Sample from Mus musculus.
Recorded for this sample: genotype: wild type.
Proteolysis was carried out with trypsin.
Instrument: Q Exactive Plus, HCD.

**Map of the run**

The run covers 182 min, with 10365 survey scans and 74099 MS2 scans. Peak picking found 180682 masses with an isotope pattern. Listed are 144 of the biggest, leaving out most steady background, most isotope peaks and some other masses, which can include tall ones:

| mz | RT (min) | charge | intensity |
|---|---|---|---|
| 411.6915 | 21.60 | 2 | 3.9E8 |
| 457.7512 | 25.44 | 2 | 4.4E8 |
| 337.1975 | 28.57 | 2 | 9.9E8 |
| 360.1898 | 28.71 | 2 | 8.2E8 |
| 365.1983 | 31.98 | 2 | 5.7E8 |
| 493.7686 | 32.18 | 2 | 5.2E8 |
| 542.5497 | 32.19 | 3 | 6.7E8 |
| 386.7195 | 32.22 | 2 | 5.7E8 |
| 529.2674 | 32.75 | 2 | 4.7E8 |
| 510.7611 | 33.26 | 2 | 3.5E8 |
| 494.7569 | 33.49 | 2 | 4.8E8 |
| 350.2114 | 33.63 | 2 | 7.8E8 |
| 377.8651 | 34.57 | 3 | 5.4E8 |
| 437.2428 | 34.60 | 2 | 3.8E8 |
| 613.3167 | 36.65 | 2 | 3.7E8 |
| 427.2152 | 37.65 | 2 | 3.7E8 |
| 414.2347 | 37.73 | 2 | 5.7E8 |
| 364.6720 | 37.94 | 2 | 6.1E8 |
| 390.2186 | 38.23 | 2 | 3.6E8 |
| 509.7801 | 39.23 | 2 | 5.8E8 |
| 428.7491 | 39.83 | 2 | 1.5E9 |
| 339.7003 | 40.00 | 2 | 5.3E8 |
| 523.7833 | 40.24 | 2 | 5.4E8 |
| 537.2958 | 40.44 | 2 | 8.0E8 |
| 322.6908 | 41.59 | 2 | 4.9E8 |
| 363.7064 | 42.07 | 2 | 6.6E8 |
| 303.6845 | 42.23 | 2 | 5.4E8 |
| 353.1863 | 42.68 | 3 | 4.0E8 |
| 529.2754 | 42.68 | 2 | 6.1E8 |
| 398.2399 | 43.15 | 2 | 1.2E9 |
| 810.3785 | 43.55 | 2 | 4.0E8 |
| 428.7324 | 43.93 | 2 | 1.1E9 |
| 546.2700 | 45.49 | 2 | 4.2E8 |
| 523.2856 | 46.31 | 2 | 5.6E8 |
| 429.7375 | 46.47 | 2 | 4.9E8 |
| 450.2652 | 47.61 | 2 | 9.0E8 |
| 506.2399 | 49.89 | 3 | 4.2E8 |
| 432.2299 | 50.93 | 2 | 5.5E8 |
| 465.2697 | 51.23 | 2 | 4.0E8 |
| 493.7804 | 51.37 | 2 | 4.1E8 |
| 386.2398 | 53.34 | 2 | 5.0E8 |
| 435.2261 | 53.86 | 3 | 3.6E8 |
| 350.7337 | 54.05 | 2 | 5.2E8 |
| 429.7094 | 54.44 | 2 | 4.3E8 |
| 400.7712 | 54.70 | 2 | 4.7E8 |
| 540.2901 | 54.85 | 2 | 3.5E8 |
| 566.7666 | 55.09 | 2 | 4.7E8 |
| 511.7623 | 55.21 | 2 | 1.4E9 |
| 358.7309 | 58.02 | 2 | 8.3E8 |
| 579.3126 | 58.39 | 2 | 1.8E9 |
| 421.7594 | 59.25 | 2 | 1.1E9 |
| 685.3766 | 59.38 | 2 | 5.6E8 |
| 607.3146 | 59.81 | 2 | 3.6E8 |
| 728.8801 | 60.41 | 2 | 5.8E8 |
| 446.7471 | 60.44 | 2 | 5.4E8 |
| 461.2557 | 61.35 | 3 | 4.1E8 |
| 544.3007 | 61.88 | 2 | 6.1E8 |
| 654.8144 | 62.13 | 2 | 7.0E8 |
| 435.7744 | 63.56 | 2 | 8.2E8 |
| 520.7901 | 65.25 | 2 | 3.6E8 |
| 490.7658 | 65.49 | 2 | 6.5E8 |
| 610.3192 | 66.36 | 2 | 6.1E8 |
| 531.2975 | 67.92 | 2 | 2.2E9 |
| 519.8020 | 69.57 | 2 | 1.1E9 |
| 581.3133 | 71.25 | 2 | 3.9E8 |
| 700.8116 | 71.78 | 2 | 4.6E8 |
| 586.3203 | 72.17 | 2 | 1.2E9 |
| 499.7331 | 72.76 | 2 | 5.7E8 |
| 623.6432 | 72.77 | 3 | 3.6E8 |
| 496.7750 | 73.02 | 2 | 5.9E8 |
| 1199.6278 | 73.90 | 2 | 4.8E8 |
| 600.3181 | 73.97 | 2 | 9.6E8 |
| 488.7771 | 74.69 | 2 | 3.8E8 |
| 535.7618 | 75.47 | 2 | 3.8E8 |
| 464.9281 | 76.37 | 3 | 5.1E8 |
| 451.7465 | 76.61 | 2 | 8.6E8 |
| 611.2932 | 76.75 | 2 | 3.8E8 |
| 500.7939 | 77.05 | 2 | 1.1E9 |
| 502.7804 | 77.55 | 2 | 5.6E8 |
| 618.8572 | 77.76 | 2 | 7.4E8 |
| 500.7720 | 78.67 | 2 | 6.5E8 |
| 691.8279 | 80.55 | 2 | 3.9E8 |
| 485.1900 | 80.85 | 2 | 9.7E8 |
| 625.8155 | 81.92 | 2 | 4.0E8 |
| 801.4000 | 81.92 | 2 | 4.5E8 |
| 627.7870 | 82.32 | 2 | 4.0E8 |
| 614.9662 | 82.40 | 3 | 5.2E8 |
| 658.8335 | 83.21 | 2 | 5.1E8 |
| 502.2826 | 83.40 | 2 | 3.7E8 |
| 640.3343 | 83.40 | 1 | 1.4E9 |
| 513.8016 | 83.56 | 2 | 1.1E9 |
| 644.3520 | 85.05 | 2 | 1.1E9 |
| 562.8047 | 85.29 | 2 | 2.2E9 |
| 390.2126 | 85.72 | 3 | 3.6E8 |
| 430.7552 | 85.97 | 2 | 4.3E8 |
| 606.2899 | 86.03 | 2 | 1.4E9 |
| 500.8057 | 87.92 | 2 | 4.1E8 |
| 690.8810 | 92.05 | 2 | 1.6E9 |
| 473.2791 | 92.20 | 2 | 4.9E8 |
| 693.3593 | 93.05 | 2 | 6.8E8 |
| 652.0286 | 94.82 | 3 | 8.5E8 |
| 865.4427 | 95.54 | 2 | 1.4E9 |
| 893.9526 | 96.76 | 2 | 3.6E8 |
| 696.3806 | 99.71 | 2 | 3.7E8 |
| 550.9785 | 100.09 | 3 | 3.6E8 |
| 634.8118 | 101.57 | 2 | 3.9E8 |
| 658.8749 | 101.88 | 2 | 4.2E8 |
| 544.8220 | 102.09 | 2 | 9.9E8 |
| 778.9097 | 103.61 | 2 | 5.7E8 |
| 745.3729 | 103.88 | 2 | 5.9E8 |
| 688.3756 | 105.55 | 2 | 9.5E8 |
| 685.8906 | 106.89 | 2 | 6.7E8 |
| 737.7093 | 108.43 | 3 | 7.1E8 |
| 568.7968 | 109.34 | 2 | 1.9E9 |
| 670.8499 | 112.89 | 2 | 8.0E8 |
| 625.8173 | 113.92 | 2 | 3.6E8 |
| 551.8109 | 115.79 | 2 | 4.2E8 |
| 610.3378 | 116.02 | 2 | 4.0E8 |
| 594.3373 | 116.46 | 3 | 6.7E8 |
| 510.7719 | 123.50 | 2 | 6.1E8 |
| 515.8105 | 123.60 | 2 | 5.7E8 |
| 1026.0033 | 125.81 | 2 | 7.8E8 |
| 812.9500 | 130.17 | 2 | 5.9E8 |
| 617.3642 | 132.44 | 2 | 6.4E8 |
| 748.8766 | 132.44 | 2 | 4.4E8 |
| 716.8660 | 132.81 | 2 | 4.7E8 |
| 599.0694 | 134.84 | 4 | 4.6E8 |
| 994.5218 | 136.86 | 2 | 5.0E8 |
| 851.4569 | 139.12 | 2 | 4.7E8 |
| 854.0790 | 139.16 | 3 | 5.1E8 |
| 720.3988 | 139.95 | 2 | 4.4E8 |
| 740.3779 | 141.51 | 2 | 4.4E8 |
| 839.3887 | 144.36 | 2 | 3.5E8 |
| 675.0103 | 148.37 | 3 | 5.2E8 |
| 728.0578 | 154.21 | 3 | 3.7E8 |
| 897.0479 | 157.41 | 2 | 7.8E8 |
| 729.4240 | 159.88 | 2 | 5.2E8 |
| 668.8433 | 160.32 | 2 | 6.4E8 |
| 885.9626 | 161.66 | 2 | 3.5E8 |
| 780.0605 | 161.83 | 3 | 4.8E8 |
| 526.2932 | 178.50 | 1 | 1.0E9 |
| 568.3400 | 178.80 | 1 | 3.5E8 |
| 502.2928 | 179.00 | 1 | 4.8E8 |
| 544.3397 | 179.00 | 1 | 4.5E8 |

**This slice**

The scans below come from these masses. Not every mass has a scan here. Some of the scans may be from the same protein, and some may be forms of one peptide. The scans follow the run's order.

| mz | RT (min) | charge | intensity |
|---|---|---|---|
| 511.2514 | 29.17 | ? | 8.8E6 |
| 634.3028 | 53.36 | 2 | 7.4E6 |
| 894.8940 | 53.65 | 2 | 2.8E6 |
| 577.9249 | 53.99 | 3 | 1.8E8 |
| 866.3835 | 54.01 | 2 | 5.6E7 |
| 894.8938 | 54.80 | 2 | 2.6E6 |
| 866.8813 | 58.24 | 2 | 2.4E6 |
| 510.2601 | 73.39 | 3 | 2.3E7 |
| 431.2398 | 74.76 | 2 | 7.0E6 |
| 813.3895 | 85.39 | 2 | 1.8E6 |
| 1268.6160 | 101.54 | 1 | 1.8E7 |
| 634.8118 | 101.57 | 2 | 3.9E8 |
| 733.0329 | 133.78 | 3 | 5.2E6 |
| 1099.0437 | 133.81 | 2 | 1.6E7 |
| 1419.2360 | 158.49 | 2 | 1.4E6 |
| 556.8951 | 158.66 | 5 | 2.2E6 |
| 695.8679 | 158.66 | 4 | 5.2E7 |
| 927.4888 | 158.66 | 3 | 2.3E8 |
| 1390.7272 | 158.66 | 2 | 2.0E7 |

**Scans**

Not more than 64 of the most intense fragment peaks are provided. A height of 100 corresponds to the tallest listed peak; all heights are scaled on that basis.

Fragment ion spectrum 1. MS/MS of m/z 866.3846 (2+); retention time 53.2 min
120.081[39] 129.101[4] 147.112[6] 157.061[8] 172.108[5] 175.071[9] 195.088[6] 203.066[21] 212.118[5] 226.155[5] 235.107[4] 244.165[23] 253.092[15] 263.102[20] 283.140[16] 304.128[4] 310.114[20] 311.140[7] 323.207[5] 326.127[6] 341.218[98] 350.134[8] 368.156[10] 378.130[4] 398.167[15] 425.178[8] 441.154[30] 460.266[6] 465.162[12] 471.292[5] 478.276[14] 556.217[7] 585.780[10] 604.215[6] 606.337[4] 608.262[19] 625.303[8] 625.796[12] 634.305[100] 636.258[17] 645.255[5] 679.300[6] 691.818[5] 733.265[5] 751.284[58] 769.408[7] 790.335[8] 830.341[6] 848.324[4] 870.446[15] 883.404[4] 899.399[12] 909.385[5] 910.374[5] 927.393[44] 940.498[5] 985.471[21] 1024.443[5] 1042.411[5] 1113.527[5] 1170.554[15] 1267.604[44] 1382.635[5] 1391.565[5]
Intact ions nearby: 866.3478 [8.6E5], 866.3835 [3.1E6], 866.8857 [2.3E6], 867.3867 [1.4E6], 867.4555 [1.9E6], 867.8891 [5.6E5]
Ion assignments: 147.112 y1 +K | 244.165 y2 +P | 341.218 y3 +P | 478.276 y4 +H | 606.337 y5 +Q | 870.446 y7 +TY | 985.471 y8 +D | 1113.527 y9 +Q | 1170.554 y10 +G | 585.780 y10++ | 1267.604 y11 +P | 634.305 y11++ | 1382.635 y12 +D | 691.818 y12++ | 203.066 b2 +SD | 350.134 b3 +F | 465.162 b4 +D | 129.101 y1-H2O | 226.155 y2-H2O | 323.207 y3-H2O | 460.266 y4-H2O | 625.303 y11-H2O++ | 625.796 y11-NH3++ | 175.071 a2 | 235.107 int. DF-CO | 263.102 int. DF | 283.140 int. PGQ | 378.130 int. DFD | 398.167 int. DPGQ | 120.081 imm(F)
Possible identities:
1) SDFDPGQDTYQHPPK (confident, 99%)
Protein: Aconitate hydratase, mitochondrial (Aco2, Q99KI0)

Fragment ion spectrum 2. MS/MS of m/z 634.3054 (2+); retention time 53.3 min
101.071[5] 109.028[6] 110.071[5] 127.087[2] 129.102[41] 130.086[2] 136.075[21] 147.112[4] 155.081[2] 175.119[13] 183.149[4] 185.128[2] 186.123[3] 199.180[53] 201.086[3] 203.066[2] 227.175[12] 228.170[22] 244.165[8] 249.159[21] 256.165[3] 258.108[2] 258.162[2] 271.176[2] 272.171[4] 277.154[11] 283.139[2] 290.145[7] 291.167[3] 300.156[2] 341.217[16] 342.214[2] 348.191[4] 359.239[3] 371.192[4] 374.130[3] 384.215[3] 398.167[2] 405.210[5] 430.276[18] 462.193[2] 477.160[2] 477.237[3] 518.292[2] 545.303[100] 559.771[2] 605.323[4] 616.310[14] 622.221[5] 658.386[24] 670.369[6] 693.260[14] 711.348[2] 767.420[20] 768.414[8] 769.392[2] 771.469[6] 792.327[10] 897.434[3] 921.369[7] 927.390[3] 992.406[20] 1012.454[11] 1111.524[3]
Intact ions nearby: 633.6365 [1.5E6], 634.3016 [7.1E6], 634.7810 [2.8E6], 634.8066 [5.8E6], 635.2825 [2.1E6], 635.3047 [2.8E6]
Relative to scan 1, the neutral mass is about 464.16 Da lighter. The peaks in common include scan 1's y1, y2 and y3.
Ion assignments: 147.112 y1 +K | 244.165 y2 +P | 341.217 y3 +P | 769.392 y6 +YQH | 155.081 b2 +PG | 283.139 b3 +Q | 398.167 b4 +D | 927.390 b8 | 129.102 y1-H2O | 130.086 y1-NH3 | 127.087 a2 | 101.071 imm(Q) | 110.071 imm(H) | 136.075 imm(Y)
Possible identities:
1) PGQDTYQHPPK (leaning, 80%)
2) none of these (doubtful, 20%)
Protein: Aconitate hydratase, mitochondrial (Aco2, Q99KI0), if the peptide is right

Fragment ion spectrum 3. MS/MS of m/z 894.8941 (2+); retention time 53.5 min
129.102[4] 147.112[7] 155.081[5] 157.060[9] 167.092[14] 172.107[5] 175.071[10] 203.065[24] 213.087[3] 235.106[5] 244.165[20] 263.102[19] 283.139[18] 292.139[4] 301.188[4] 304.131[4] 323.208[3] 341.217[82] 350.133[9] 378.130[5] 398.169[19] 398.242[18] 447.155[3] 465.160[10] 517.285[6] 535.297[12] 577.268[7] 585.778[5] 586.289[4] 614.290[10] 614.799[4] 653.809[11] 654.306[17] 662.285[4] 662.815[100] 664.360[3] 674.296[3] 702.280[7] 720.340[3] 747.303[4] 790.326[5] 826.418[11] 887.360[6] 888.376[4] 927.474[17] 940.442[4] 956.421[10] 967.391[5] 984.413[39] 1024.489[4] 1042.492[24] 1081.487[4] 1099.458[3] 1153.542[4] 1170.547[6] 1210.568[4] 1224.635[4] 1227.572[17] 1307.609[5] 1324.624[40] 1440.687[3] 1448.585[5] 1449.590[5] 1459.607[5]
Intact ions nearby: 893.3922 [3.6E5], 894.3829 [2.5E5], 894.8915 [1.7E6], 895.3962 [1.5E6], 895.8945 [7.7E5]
Relative to scan 1, this peptide measures about 57.02 Da heavier. Recurring here: scan 1's b2, b3, b4, y1, y2 and y3. Moved by the same mass: that scan's y4 to 535.297, y7 to 927.474, y8 to 1042.492, y9 to 1170.547, y10 to 1227.572.
Ion assignments: 147.112 y1 +K | 244.165 y2 +P | 341.217 y3 +P | 535.297 y4 +H(+57.02) | 826.418 y6 +YQ | 927.474 y7 +T | 1042.492 y8 +D | 1170.547 y9 +Q | 585.778 y9++ | 1227.572 y10 +G | 614.290 y10++ | 1324.624 y11 +P | 662.815 y11++ | 203.065 b2 +SD | 350.133 b3 +F | 465.160 b4 +D | 129.102 y1-H2O | 323.208 y3-H2O | 517.285 y4-H2O | 1024.489 y8-H2O | 577.268 y9-NH3++ | 1307.609 y11-NH3 | 653.809 y11-H2O++ | 654.306 y11-NH3++ | 447.155 b4-H2O | 175.071 a2 | 155.081 int. PG | 213.087 int. DP | 235.106 int. DF-CO | 263.102 int. DF | 283.139 int. PGQ | 292.139 int. H(+57.02)P | 378.130 int. DFD
Possible identities:
1) SDFDPGQDTYQH(+57.02)PPK (leaning, 75%)
2) none of these (doubtful, 25%)
Protein: Aconitate hydratase, mitochondrial (Aco2, Q99KI0), if the peptide is right

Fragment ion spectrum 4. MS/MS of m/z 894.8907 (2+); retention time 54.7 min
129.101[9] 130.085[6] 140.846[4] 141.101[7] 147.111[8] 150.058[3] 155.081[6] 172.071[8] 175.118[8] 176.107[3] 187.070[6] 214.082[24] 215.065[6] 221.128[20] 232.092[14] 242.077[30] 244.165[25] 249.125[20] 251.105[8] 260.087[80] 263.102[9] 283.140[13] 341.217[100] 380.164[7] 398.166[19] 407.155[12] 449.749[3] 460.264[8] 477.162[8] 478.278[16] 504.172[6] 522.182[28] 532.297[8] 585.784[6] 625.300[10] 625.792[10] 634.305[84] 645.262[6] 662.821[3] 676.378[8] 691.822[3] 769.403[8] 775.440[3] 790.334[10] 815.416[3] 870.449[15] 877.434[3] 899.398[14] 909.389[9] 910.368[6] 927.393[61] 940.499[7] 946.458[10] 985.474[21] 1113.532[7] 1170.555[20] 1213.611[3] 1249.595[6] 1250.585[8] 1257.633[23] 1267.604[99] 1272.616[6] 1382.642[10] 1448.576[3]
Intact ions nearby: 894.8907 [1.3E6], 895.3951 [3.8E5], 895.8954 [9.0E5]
Against scan 1, the neutral mass is about 57.01 Da heavier. The peaks in common include that scan's y8, y9, y10, y10++, y11, y11++, y12 and y12++. Shifted by that mass: scan 1's b3 to 407.155, b4 to 522.182.
Ion assignments: 147.111 y1 +K | 244.165 y2 +P | 341.217 y3 +P | 478.278 y4 +H | 769.403 y6 +YQ | 870.449 y7 +T | 985.474 y8 +D | 1113.532 y9 +Q | 1170.555 y10 +G | 585.784 y10++ | 1267.604 y11 +P | 634.305 y11++ | 1382.642 y12 +D | 691.822 y12++ | 260.087 b2 +(+57.02)-SD | 407.155 b3 +F | 522.182 b4 +D | 1448.576 b12 | 129.101 y1-H2O | 130.085 y1-NH3 | 460.264 y4-H2O | 1249.595 y11-H2O | 1250.585 y11-NH3 | 625.300 y11-H2O++ | 625.792 y11-NH3++ | 242.077 b2-H2O | 504.172 b4-H2O | 232.092 a2 | 155.081 int. PG | 263.102 int. DF | 283.140 int. PGQ | 398.166 int. DPGQ
Possible identities:
1) (+57.02)-SDFDPGQDTYQHPPK (leaning, 70%)
2) none of these (doubtful, 30%)
Protein: Aconitate hydratase, mitochondrial (Aco2, Q99KI0), if the peptide is right

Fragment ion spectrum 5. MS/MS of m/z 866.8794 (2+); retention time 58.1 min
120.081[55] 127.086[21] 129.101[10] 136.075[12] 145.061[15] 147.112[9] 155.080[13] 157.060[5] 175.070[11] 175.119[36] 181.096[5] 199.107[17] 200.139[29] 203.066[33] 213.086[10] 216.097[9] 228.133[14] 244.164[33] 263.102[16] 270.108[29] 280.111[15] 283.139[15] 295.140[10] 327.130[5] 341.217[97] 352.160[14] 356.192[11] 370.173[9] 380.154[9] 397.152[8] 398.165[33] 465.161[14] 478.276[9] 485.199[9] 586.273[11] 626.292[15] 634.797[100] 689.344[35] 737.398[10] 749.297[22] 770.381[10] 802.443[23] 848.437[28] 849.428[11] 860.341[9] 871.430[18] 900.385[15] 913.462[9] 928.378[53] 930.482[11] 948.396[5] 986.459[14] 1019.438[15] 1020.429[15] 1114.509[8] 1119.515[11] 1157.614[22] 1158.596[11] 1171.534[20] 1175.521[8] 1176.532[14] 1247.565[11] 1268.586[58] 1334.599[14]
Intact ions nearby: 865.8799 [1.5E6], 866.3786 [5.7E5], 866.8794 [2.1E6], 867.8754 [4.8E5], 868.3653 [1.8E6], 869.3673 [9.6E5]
Against scan 1, this peptide measures about 0.99 Da heavier. Shared peaks include that scan's b2, b4, y1, y2, y3 and y4. Shifted by that mass, divided by the ion's charge: scan 1's y7 to 871.430, y8 to 986.459, y9 to 1114.509, y10 to 1171.534, y10++ to 586.273.
Ion assignments: 147.112 y1 +K | 244.164 y2 +P | 341.217 y3 +P | 478.276 y4 +H | 770.381 y6 +YQ(+0.98) | 871.430 y7 +T | 986.459 y8 +D | 1114.509 y9 +Q | 1171.534 y10 +G | 586.273 y10++ | 1268.586 y11 +P | 634.797 y11++ | 203.066 b2 +SD | 465.161 b4 +FD | 129.101 y1-H2O | 175.070 a2 | 127.086 int. PG-CO | 155.080 int. PG | 213.086 int. DP | 263.102 int. DF | 270.108 int. DPG | 283.139 int. PGQ | 398.165 int. DPGQ | 120.081 imm(F) | 136.075 imm(Y)
Possible identities:
1) SDFDPGQDTYQ(+0.98)HPPK (confident, 98%)
Protein: Aconitate hydratase, mitochondrial (Aco2, Q99KI0)

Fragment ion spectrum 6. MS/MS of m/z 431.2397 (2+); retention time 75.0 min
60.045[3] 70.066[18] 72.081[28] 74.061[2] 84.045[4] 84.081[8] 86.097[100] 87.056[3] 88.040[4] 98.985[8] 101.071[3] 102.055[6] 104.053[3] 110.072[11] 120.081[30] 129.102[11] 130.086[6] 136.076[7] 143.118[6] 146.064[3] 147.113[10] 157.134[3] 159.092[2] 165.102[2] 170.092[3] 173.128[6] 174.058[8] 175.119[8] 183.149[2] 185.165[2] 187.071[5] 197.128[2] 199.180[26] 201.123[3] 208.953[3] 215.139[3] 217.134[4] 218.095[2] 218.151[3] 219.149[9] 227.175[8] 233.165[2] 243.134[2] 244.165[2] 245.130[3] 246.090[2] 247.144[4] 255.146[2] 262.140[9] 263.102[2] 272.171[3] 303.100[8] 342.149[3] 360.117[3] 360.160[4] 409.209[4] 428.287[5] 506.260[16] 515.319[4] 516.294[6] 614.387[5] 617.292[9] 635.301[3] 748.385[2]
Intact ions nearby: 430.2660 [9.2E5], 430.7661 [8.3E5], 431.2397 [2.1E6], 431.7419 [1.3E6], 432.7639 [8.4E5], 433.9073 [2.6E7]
Ion assignments: 147.113 y1 +K | 262.140 y2 +D | 409.209 y3 +F | 506.260 y4 +P | 635.301 y5 +E | 748.385 y6 +L | 227.175 b2 +LL | 129.102 y1-H2O | 130.086 y1-NH3 | 617.292 y5-H2O | 199.180 a2 | 215.139 int. LE-CO | 217.134 int. PF-CO | 243.134 int. LE | 245.130 int. PF | 263.102 int. FD | 70.066 imm(P) | 84.045 imm(E-H2O) | 84.081 imm(K-NH3) | 86.097 imm(L/I) | 88.040 imm(D) | 102.055 imm(E) | 120.081 imm(F)
Possible identities:
1) LLEPFDK (confident, 99%)
Protein: Aconitate hydratase, mitochondrial (Aco2, Q99KI0)

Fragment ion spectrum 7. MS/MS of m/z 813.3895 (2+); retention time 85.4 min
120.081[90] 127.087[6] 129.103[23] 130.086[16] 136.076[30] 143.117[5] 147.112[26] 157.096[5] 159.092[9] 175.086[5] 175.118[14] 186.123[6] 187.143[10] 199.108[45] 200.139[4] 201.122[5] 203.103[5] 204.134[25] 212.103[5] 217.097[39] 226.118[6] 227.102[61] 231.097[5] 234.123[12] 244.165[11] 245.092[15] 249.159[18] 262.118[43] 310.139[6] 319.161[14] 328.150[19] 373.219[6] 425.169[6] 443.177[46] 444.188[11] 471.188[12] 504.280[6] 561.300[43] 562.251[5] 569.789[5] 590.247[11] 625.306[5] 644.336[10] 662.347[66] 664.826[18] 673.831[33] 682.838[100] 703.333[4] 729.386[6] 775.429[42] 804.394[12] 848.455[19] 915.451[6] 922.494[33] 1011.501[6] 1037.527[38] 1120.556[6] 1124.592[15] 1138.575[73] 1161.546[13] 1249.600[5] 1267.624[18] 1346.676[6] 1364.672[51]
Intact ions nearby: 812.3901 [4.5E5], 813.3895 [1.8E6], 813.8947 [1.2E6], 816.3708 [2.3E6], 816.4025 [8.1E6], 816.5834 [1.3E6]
Ion assignments: 147.112 y1 +K | 204.134 y2 +G | 319.161 y3 +D | 504.280 y4 +K(+57.02) | 561.300 y5 +G | 662.347 y6 +T | 775.429 y7 +L | 922.494 y8 +F | 1037.527 y9 +D | 1138.575 y10 +T | 569.789 y10++ | 1267.624 y11 +E | 1364.672 y12 +P | 682.838 y12++ | 262.118 b2 +FN | 129.103 y1-H2O | 130.086 y1-NH3 | 186.123 y2-H2O | 644.336 y6-H2O | 1120.556 y10-H2O | 1249.600 y11-H2O | 625.306 y11-H2O++ | 673.831 y12-H2O++ | 245.092 b2-NH3 | 471.188 b4-NH3 | 234.123 a2 | 804.394 parent-H2O++ | 199.108 int. PE-CO | 203.103 int. ET-CO | 212.103 int. NP | 227.102 int. PE | 231.097 int. ET | 310.139 int. PET-H2O | 328.150 int. PET | 443.177 int. PETD | 590.247 int. PETDF | 703.333 int. PETDFL | 120.081 imm(F)
Possible identities:
1) FNPETDFLTGK(+57.02)DGK (fairly confident, 90%)
Protein: Aconitate hydratase, mitochondrial (Aco2, Q99KI0)

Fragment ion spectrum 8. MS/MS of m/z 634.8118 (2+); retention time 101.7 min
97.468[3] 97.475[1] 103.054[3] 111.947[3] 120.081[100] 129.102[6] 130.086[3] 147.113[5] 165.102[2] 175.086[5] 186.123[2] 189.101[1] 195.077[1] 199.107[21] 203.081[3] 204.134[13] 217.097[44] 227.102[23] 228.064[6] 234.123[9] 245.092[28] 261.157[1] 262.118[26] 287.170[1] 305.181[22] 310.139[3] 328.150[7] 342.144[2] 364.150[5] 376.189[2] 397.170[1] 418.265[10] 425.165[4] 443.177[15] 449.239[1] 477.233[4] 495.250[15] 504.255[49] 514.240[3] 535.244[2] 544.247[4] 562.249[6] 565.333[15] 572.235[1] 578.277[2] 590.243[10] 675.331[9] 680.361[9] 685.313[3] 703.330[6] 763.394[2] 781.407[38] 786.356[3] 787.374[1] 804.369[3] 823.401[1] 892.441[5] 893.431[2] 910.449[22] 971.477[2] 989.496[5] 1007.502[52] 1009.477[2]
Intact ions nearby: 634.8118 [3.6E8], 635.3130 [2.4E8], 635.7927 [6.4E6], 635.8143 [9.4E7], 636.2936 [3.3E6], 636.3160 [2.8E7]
Relative to scan 7, the neutral mass is about 357.16 Da lighter. Recurring here: scan 7's b2, y1 and y2. Shifted by that mass: scan 7's y7 to 418.265 (y4 here), y8 to 565.333 (y5 here), y9 to 680.361 (y6 here), y10 to 781.407 (y7 here), y11 to 910.449 (y8 here).
Ion assignments: 147.113 y1 +K | 204.134 y2 +G | 305.181 y3 +T | 418.265 y4 +L | 565.333 y5 +F | 680.361 y6 +D | 781.407 y7 +T | 910.449 y8 +E | 1007.502 y9 +P | 504.255 y9++ | 262.118 b2 +FN | 129.102 y1-H2O | 130.086 y1-NH3 | 186.123 y2-H2O | 287.170 y3-H2O | 763.394 y7-H2O | 892.441 y8-H2O | 893.431 y8-NH3 | 989.496 y9-H2O | 495.250 y9-H2O++ | 245.092 b2-NH3 | 342.144 b3-NH3 | 572.235 b5-NH3 | 234.123 a2 | 199.107 int. PE-CO | 227.102 int. PE | 261.157 int. FL | 310.139 int. PET-H2O | 328.150 int. PET | 364.150 int. TDF | 443.177 int. PETD | 477.233 int. TDFL | 590.243 int. PETDF | 703.330 int. PETDFL | 120.081 imm(F)
Possible identities:
1) FNPETDFLTGK (confident, 99%)
Protein: Aconitate hydratase, mitochondrial (Aco2, Q99KI0)

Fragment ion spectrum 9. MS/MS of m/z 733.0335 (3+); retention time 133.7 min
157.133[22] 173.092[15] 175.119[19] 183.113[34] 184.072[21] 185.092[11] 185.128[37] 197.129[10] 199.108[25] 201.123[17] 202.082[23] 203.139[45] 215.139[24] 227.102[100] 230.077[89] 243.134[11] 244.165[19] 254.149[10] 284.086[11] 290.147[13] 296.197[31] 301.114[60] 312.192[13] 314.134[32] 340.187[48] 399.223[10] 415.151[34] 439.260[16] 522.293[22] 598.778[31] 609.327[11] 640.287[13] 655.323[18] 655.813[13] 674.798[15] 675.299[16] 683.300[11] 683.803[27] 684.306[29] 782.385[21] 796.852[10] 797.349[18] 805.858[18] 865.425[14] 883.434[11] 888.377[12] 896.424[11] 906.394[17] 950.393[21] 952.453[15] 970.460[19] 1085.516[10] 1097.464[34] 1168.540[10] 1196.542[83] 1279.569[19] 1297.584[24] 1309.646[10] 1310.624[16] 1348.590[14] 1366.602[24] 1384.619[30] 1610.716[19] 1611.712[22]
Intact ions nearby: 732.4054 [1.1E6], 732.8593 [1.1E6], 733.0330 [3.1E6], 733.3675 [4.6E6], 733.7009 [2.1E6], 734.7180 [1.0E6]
Ion assignments: 203.139 y2 +LA | 230.077 b2 +ND | 301.114 b3 +A | 415.151 b4 +N | 950.393 b9 | 1097.464 b10 +F | 1196.542 b11 +V | 598.778 b11++ | 1297.584 b12 +T | 1384.619 b13 +S | 1610.716 b15 +PE | 805.858 b15++ | 185.128 y2-H2O | 284.086 b3-NH3 | 1279.569 b12-H2O | 640.287 b12-H2O++ | 1366.602 b13-H2O | 683.803 b13-H2O++ | 684.306 b13-NH3++ | 796.852 b15-H2O++ | 797.349 b15-NH3++ | 202.082 a2 | 1168.540 a11 | 173.092 int. TA | 183.113 int. VT-H2O | 185.092 int. SP | 199.108 int. PE-CO | 201.123 int. VT | 215.139 int. EI-CO | 227.102 int. PE | 243.134 int. EI | 314.134 int. SPE | 340.187 int. PEI | 1611.712 b15 isotope
Possible identities:
1) NDANPETHAFVTSPEIVTALA (confident, 99%)
Protein: Aconitate hydratase, mitochondrial (Aco2, Q99KI0)

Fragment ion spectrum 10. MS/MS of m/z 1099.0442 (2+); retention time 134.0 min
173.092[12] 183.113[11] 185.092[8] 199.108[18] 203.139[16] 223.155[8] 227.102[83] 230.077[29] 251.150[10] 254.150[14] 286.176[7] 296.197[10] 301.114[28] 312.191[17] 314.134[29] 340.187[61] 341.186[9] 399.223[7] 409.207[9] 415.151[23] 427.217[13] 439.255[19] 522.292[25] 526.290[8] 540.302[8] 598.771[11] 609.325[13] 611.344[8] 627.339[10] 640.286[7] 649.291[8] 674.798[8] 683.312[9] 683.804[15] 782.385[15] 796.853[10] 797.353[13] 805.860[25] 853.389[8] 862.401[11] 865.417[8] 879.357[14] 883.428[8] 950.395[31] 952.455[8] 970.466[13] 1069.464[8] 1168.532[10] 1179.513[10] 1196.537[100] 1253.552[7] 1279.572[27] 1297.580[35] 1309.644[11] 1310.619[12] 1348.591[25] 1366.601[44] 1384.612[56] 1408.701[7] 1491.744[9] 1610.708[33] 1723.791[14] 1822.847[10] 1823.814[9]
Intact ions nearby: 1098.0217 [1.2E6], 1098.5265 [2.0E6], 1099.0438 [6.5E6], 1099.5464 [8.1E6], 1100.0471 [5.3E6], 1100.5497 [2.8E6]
The same neutral mass as scan 9, in a different charge state and at about the same time. Recurring here: scan 9's b9, b11, b11++, b12, b13, b15, b15++ and y2.
Ion assignments: 203.139 y2 +LA | 230.077 b2 +ND | 301.114 b3 +A | 879.357 b8 | 950.395 b9 +A | 1196.537 b11 +FV | 598.771 b11++ | 1297.580 b12 +T | 649.291 b12++ | 1384.612 b13 +S | 1610.708 b15 +PE | 805.860 b15++ | 1723.791 b16 +I | 862.401 b16++ | 1822.847 b17 +V | 1179.513 b11-NH3 | 1279.572 b12-H2O | 640.286 b12-H2O++ | 1366.601 b13-H2O | 683.804 b13-H2O++ | 796.853 b15-H2O++ | 853.389 b16-H2O++ | 1168.532 a11 | 173.092 int. TA | 185.092 int. SP | 199.108 int. PE-CO | 227.102 int. PE | 286.176 int. TAL | 314.134 int. SPE | 340.187 int. PEI | 427.217 int. SPEI | 439.255 int. PEIV | 540.302 int. PEIVT | 611.344 int. PEIVTA | 683.312 int. PETHAF | 797.353 b15-H2O++ isotope
Possible identities:
1) NDANPETHAFVTSPEIVTALA (confident, 99%)
Protein: Aconitate hydratase, mitochondrial (Aco2, Q99KI0)

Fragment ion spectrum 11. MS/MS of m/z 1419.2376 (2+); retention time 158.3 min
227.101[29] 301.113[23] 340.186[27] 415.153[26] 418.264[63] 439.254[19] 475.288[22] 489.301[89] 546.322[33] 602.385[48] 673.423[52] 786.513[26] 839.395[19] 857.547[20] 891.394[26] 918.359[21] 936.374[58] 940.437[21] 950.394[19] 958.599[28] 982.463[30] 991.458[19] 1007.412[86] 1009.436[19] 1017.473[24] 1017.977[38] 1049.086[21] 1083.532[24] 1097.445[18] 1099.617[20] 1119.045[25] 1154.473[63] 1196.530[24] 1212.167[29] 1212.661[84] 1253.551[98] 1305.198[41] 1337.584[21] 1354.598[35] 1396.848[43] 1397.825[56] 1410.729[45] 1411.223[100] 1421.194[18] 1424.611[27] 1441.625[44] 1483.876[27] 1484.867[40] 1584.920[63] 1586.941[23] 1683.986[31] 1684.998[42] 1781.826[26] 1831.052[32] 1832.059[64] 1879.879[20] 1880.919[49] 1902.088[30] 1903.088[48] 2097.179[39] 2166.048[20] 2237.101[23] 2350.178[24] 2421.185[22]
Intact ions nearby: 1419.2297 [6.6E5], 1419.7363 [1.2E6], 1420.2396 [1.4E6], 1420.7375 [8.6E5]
Ion assignments: 418.264 y4 | 489.301 y5 +A | 602.385 y6 +I | 673.423 y7 +A | 786.513 y8 +L | 857.547 y9 +A | 958.599 y10 +T | 1396.848 y14 | 1483.876 y15 +S | 1584.920 y16 +T | 1683.986 y17 +V | 1831.052 y18 +F | 1902.088 y19 +A | 1212.167 y23++ | 301.113 b3 +NDA | 415.153 b4 +N | 936.374 b8 | 1007.412 b9 +A | 1154.473 b10 +F | 1253.551 b11 +V | 1354.598 b12 +T | 1441.625 b13 +S | 1879.879 b17 | 940.437 b17++ | 918.359 b8-H2O | 1337.584 b12-NH3 | 1424.611 b13-NH3 | 982.463 b18-NH3++ | 1017.473 b19-H2O++ | 1017.977 b19-NH3++ | 1410.729 parent-NH3++ | 227.101 int. PE | 340.186 int. PEI | 439.254 int. PEIV | 1411.223 parent-NH3++ isotope | 1484.867 y15 isotope | 1684.998 y17 isotope | 1832.059 y18 isotope | 1903.088 y19 isotope
Possible identities:
1) NDANPETH(+57.02)AFVTSPEIVTALAIAGTLK (leaning, 65%)
2) NDANPE(+57.02)THAFVTSPEIVTALAIAGTLK (doubtful, 10%)
3) none of these (doubtful, 25%)
The fragments leave the site open.
Protein: Aconitate hydratase, mitochondrial (Aco2, Q99KI0), if the peptide is right

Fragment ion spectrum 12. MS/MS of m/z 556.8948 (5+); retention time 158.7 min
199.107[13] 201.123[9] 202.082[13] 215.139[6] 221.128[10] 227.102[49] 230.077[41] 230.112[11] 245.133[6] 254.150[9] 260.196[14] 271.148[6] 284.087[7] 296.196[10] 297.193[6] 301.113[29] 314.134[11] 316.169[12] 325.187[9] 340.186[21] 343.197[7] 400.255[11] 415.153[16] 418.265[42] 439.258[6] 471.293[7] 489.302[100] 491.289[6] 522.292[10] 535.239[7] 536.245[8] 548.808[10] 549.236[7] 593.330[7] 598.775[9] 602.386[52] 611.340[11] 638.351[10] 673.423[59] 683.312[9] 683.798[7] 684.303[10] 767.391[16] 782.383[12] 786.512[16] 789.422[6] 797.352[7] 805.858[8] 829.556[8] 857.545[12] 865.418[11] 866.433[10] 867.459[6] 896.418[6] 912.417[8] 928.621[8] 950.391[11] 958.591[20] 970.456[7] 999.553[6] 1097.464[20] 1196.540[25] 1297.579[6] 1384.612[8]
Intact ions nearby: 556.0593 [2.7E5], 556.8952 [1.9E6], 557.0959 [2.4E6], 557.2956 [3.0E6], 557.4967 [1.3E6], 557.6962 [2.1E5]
Relative to scan 9, this peptide measures about 583.36 Da heavier. Shared peaks include that scan's b4, b9, b10, b11, b11++, b12, b13 and b15++. Shifted by that mass: scan 9's y2 to 786.512 (y8 here).
Ion assignments: 260.196 y2 +LK | 418.265 y4 +GT | 489.302 y5 +A | 602.386 y6 +I | 673.423 y7 +A | 786.512 y8 +L | 857.545 y9 +A | 958.591 y10 +T | 230.077 b2 +ND | 301.113 b3 +A | 415.153 b4 +N | 950.391 b9 | 1097.464 b10 +F | 549.236 b10++ | 1196.540 b11 +V | 598.775 b11++ | 1297.579 b12 +T | 1384.612 b13 +S | 805.858 b15++ +PE | 400.255 y4-H2O | 201.123 y4-NH3++ | 471.293 y5-H2O | 284.087 b3-NH3 | 683.798 b13-H2O++ | 684.303 b13-NH3++ | 202.082 a2 | 199.107 int. PE-CO | 215.139 int. TL | 227.102 int. PE | 230.112 int. AGT | 314.134 int. SPE | 340.186 int. PEI | 343.197 int. IAGT | 439.258 int. PEIV | 536.245 int. PETHA | 611.340 int. PEIVTA | 683.312 int. PETHAF
Possible identities:
1) NDANPETHAFVTSPEIVTALAIAGTLK (confident, 99%)
Protein: Aconitate hydratase, mitochondrial (Aco2, Q99KI0)

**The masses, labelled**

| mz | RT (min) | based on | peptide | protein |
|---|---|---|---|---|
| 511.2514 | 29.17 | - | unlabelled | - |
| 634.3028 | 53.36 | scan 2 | PGQDTYQHPPK (uncertain) | Aco2, if the peptide is right |
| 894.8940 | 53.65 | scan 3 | SDFDPGQDTYQH(+57.02)PPK (uncertain) | Aco2, if the peptide is right |
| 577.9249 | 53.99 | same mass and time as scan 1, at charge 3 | SDFDPGQDTYQHPPK | Aco2 |
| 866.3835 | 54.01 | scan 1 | SDFDPGQDTYQHPPK | Aco2 |
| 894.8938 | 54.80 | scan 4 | (+57.02)-SDFDPGQDTYQHPPK (uncertain) | Aco2, if the peptide is right |
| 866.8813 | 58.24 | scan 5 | SDFDPGQDTYQ(+0.98)HPPK | Aco2 |
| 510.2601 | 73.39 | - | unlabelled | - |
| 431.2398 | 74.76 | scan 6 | LLEPFDK | Aco2 |
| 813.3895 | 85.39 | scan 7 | FNPETDFLTGK(+57.02)DGK | Aco2 |
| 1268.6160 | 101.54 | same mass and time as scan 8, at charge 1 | FNPETDFLTGK | Aco2 |
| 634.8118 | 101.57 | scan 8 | FNPETDFLTGK | Aco2 |
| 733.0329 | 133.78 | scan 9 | NDANPETHAFVTSPEIVTALA | Aco2 |
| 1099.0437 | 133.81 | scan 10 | NDANPETHAFVTSPEIVTALA | Aco2 |
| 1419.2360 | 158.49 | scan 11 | NDANPETH(+57.02)AFVTSPEIVTALAIAGTLK (uncertain) | Aco2, if the peptide is right |
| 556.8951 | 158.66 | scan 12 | NDANPETHAFVTSPEIVTALAIAGTLK | Aco2 |
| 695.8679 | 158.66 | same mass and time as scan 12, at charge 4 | NDANPETHAFVTSPEIVTALAIAGTLK | Aco2 |
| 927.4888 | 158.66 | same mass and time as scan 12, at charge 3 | NDANPETHAFVTSPEIVTALAIAGTLK | Aco2 |
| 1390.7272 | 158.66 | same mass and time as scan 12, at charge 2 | NDANPETHAFVTSPEIVTALAIAGTLK | Aco2 |

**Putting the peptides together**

- Scans 1, 5, 6, 7, 8, 9, 10 and 12: 6 peptides of Aconitate hydratase, mitochondrial (Aco2, Q99KI0). These scans cover residues 480-520, 535-549 and 567-573 of its 780 residues. Scans 2, 3, 4 and 11 may belong here too.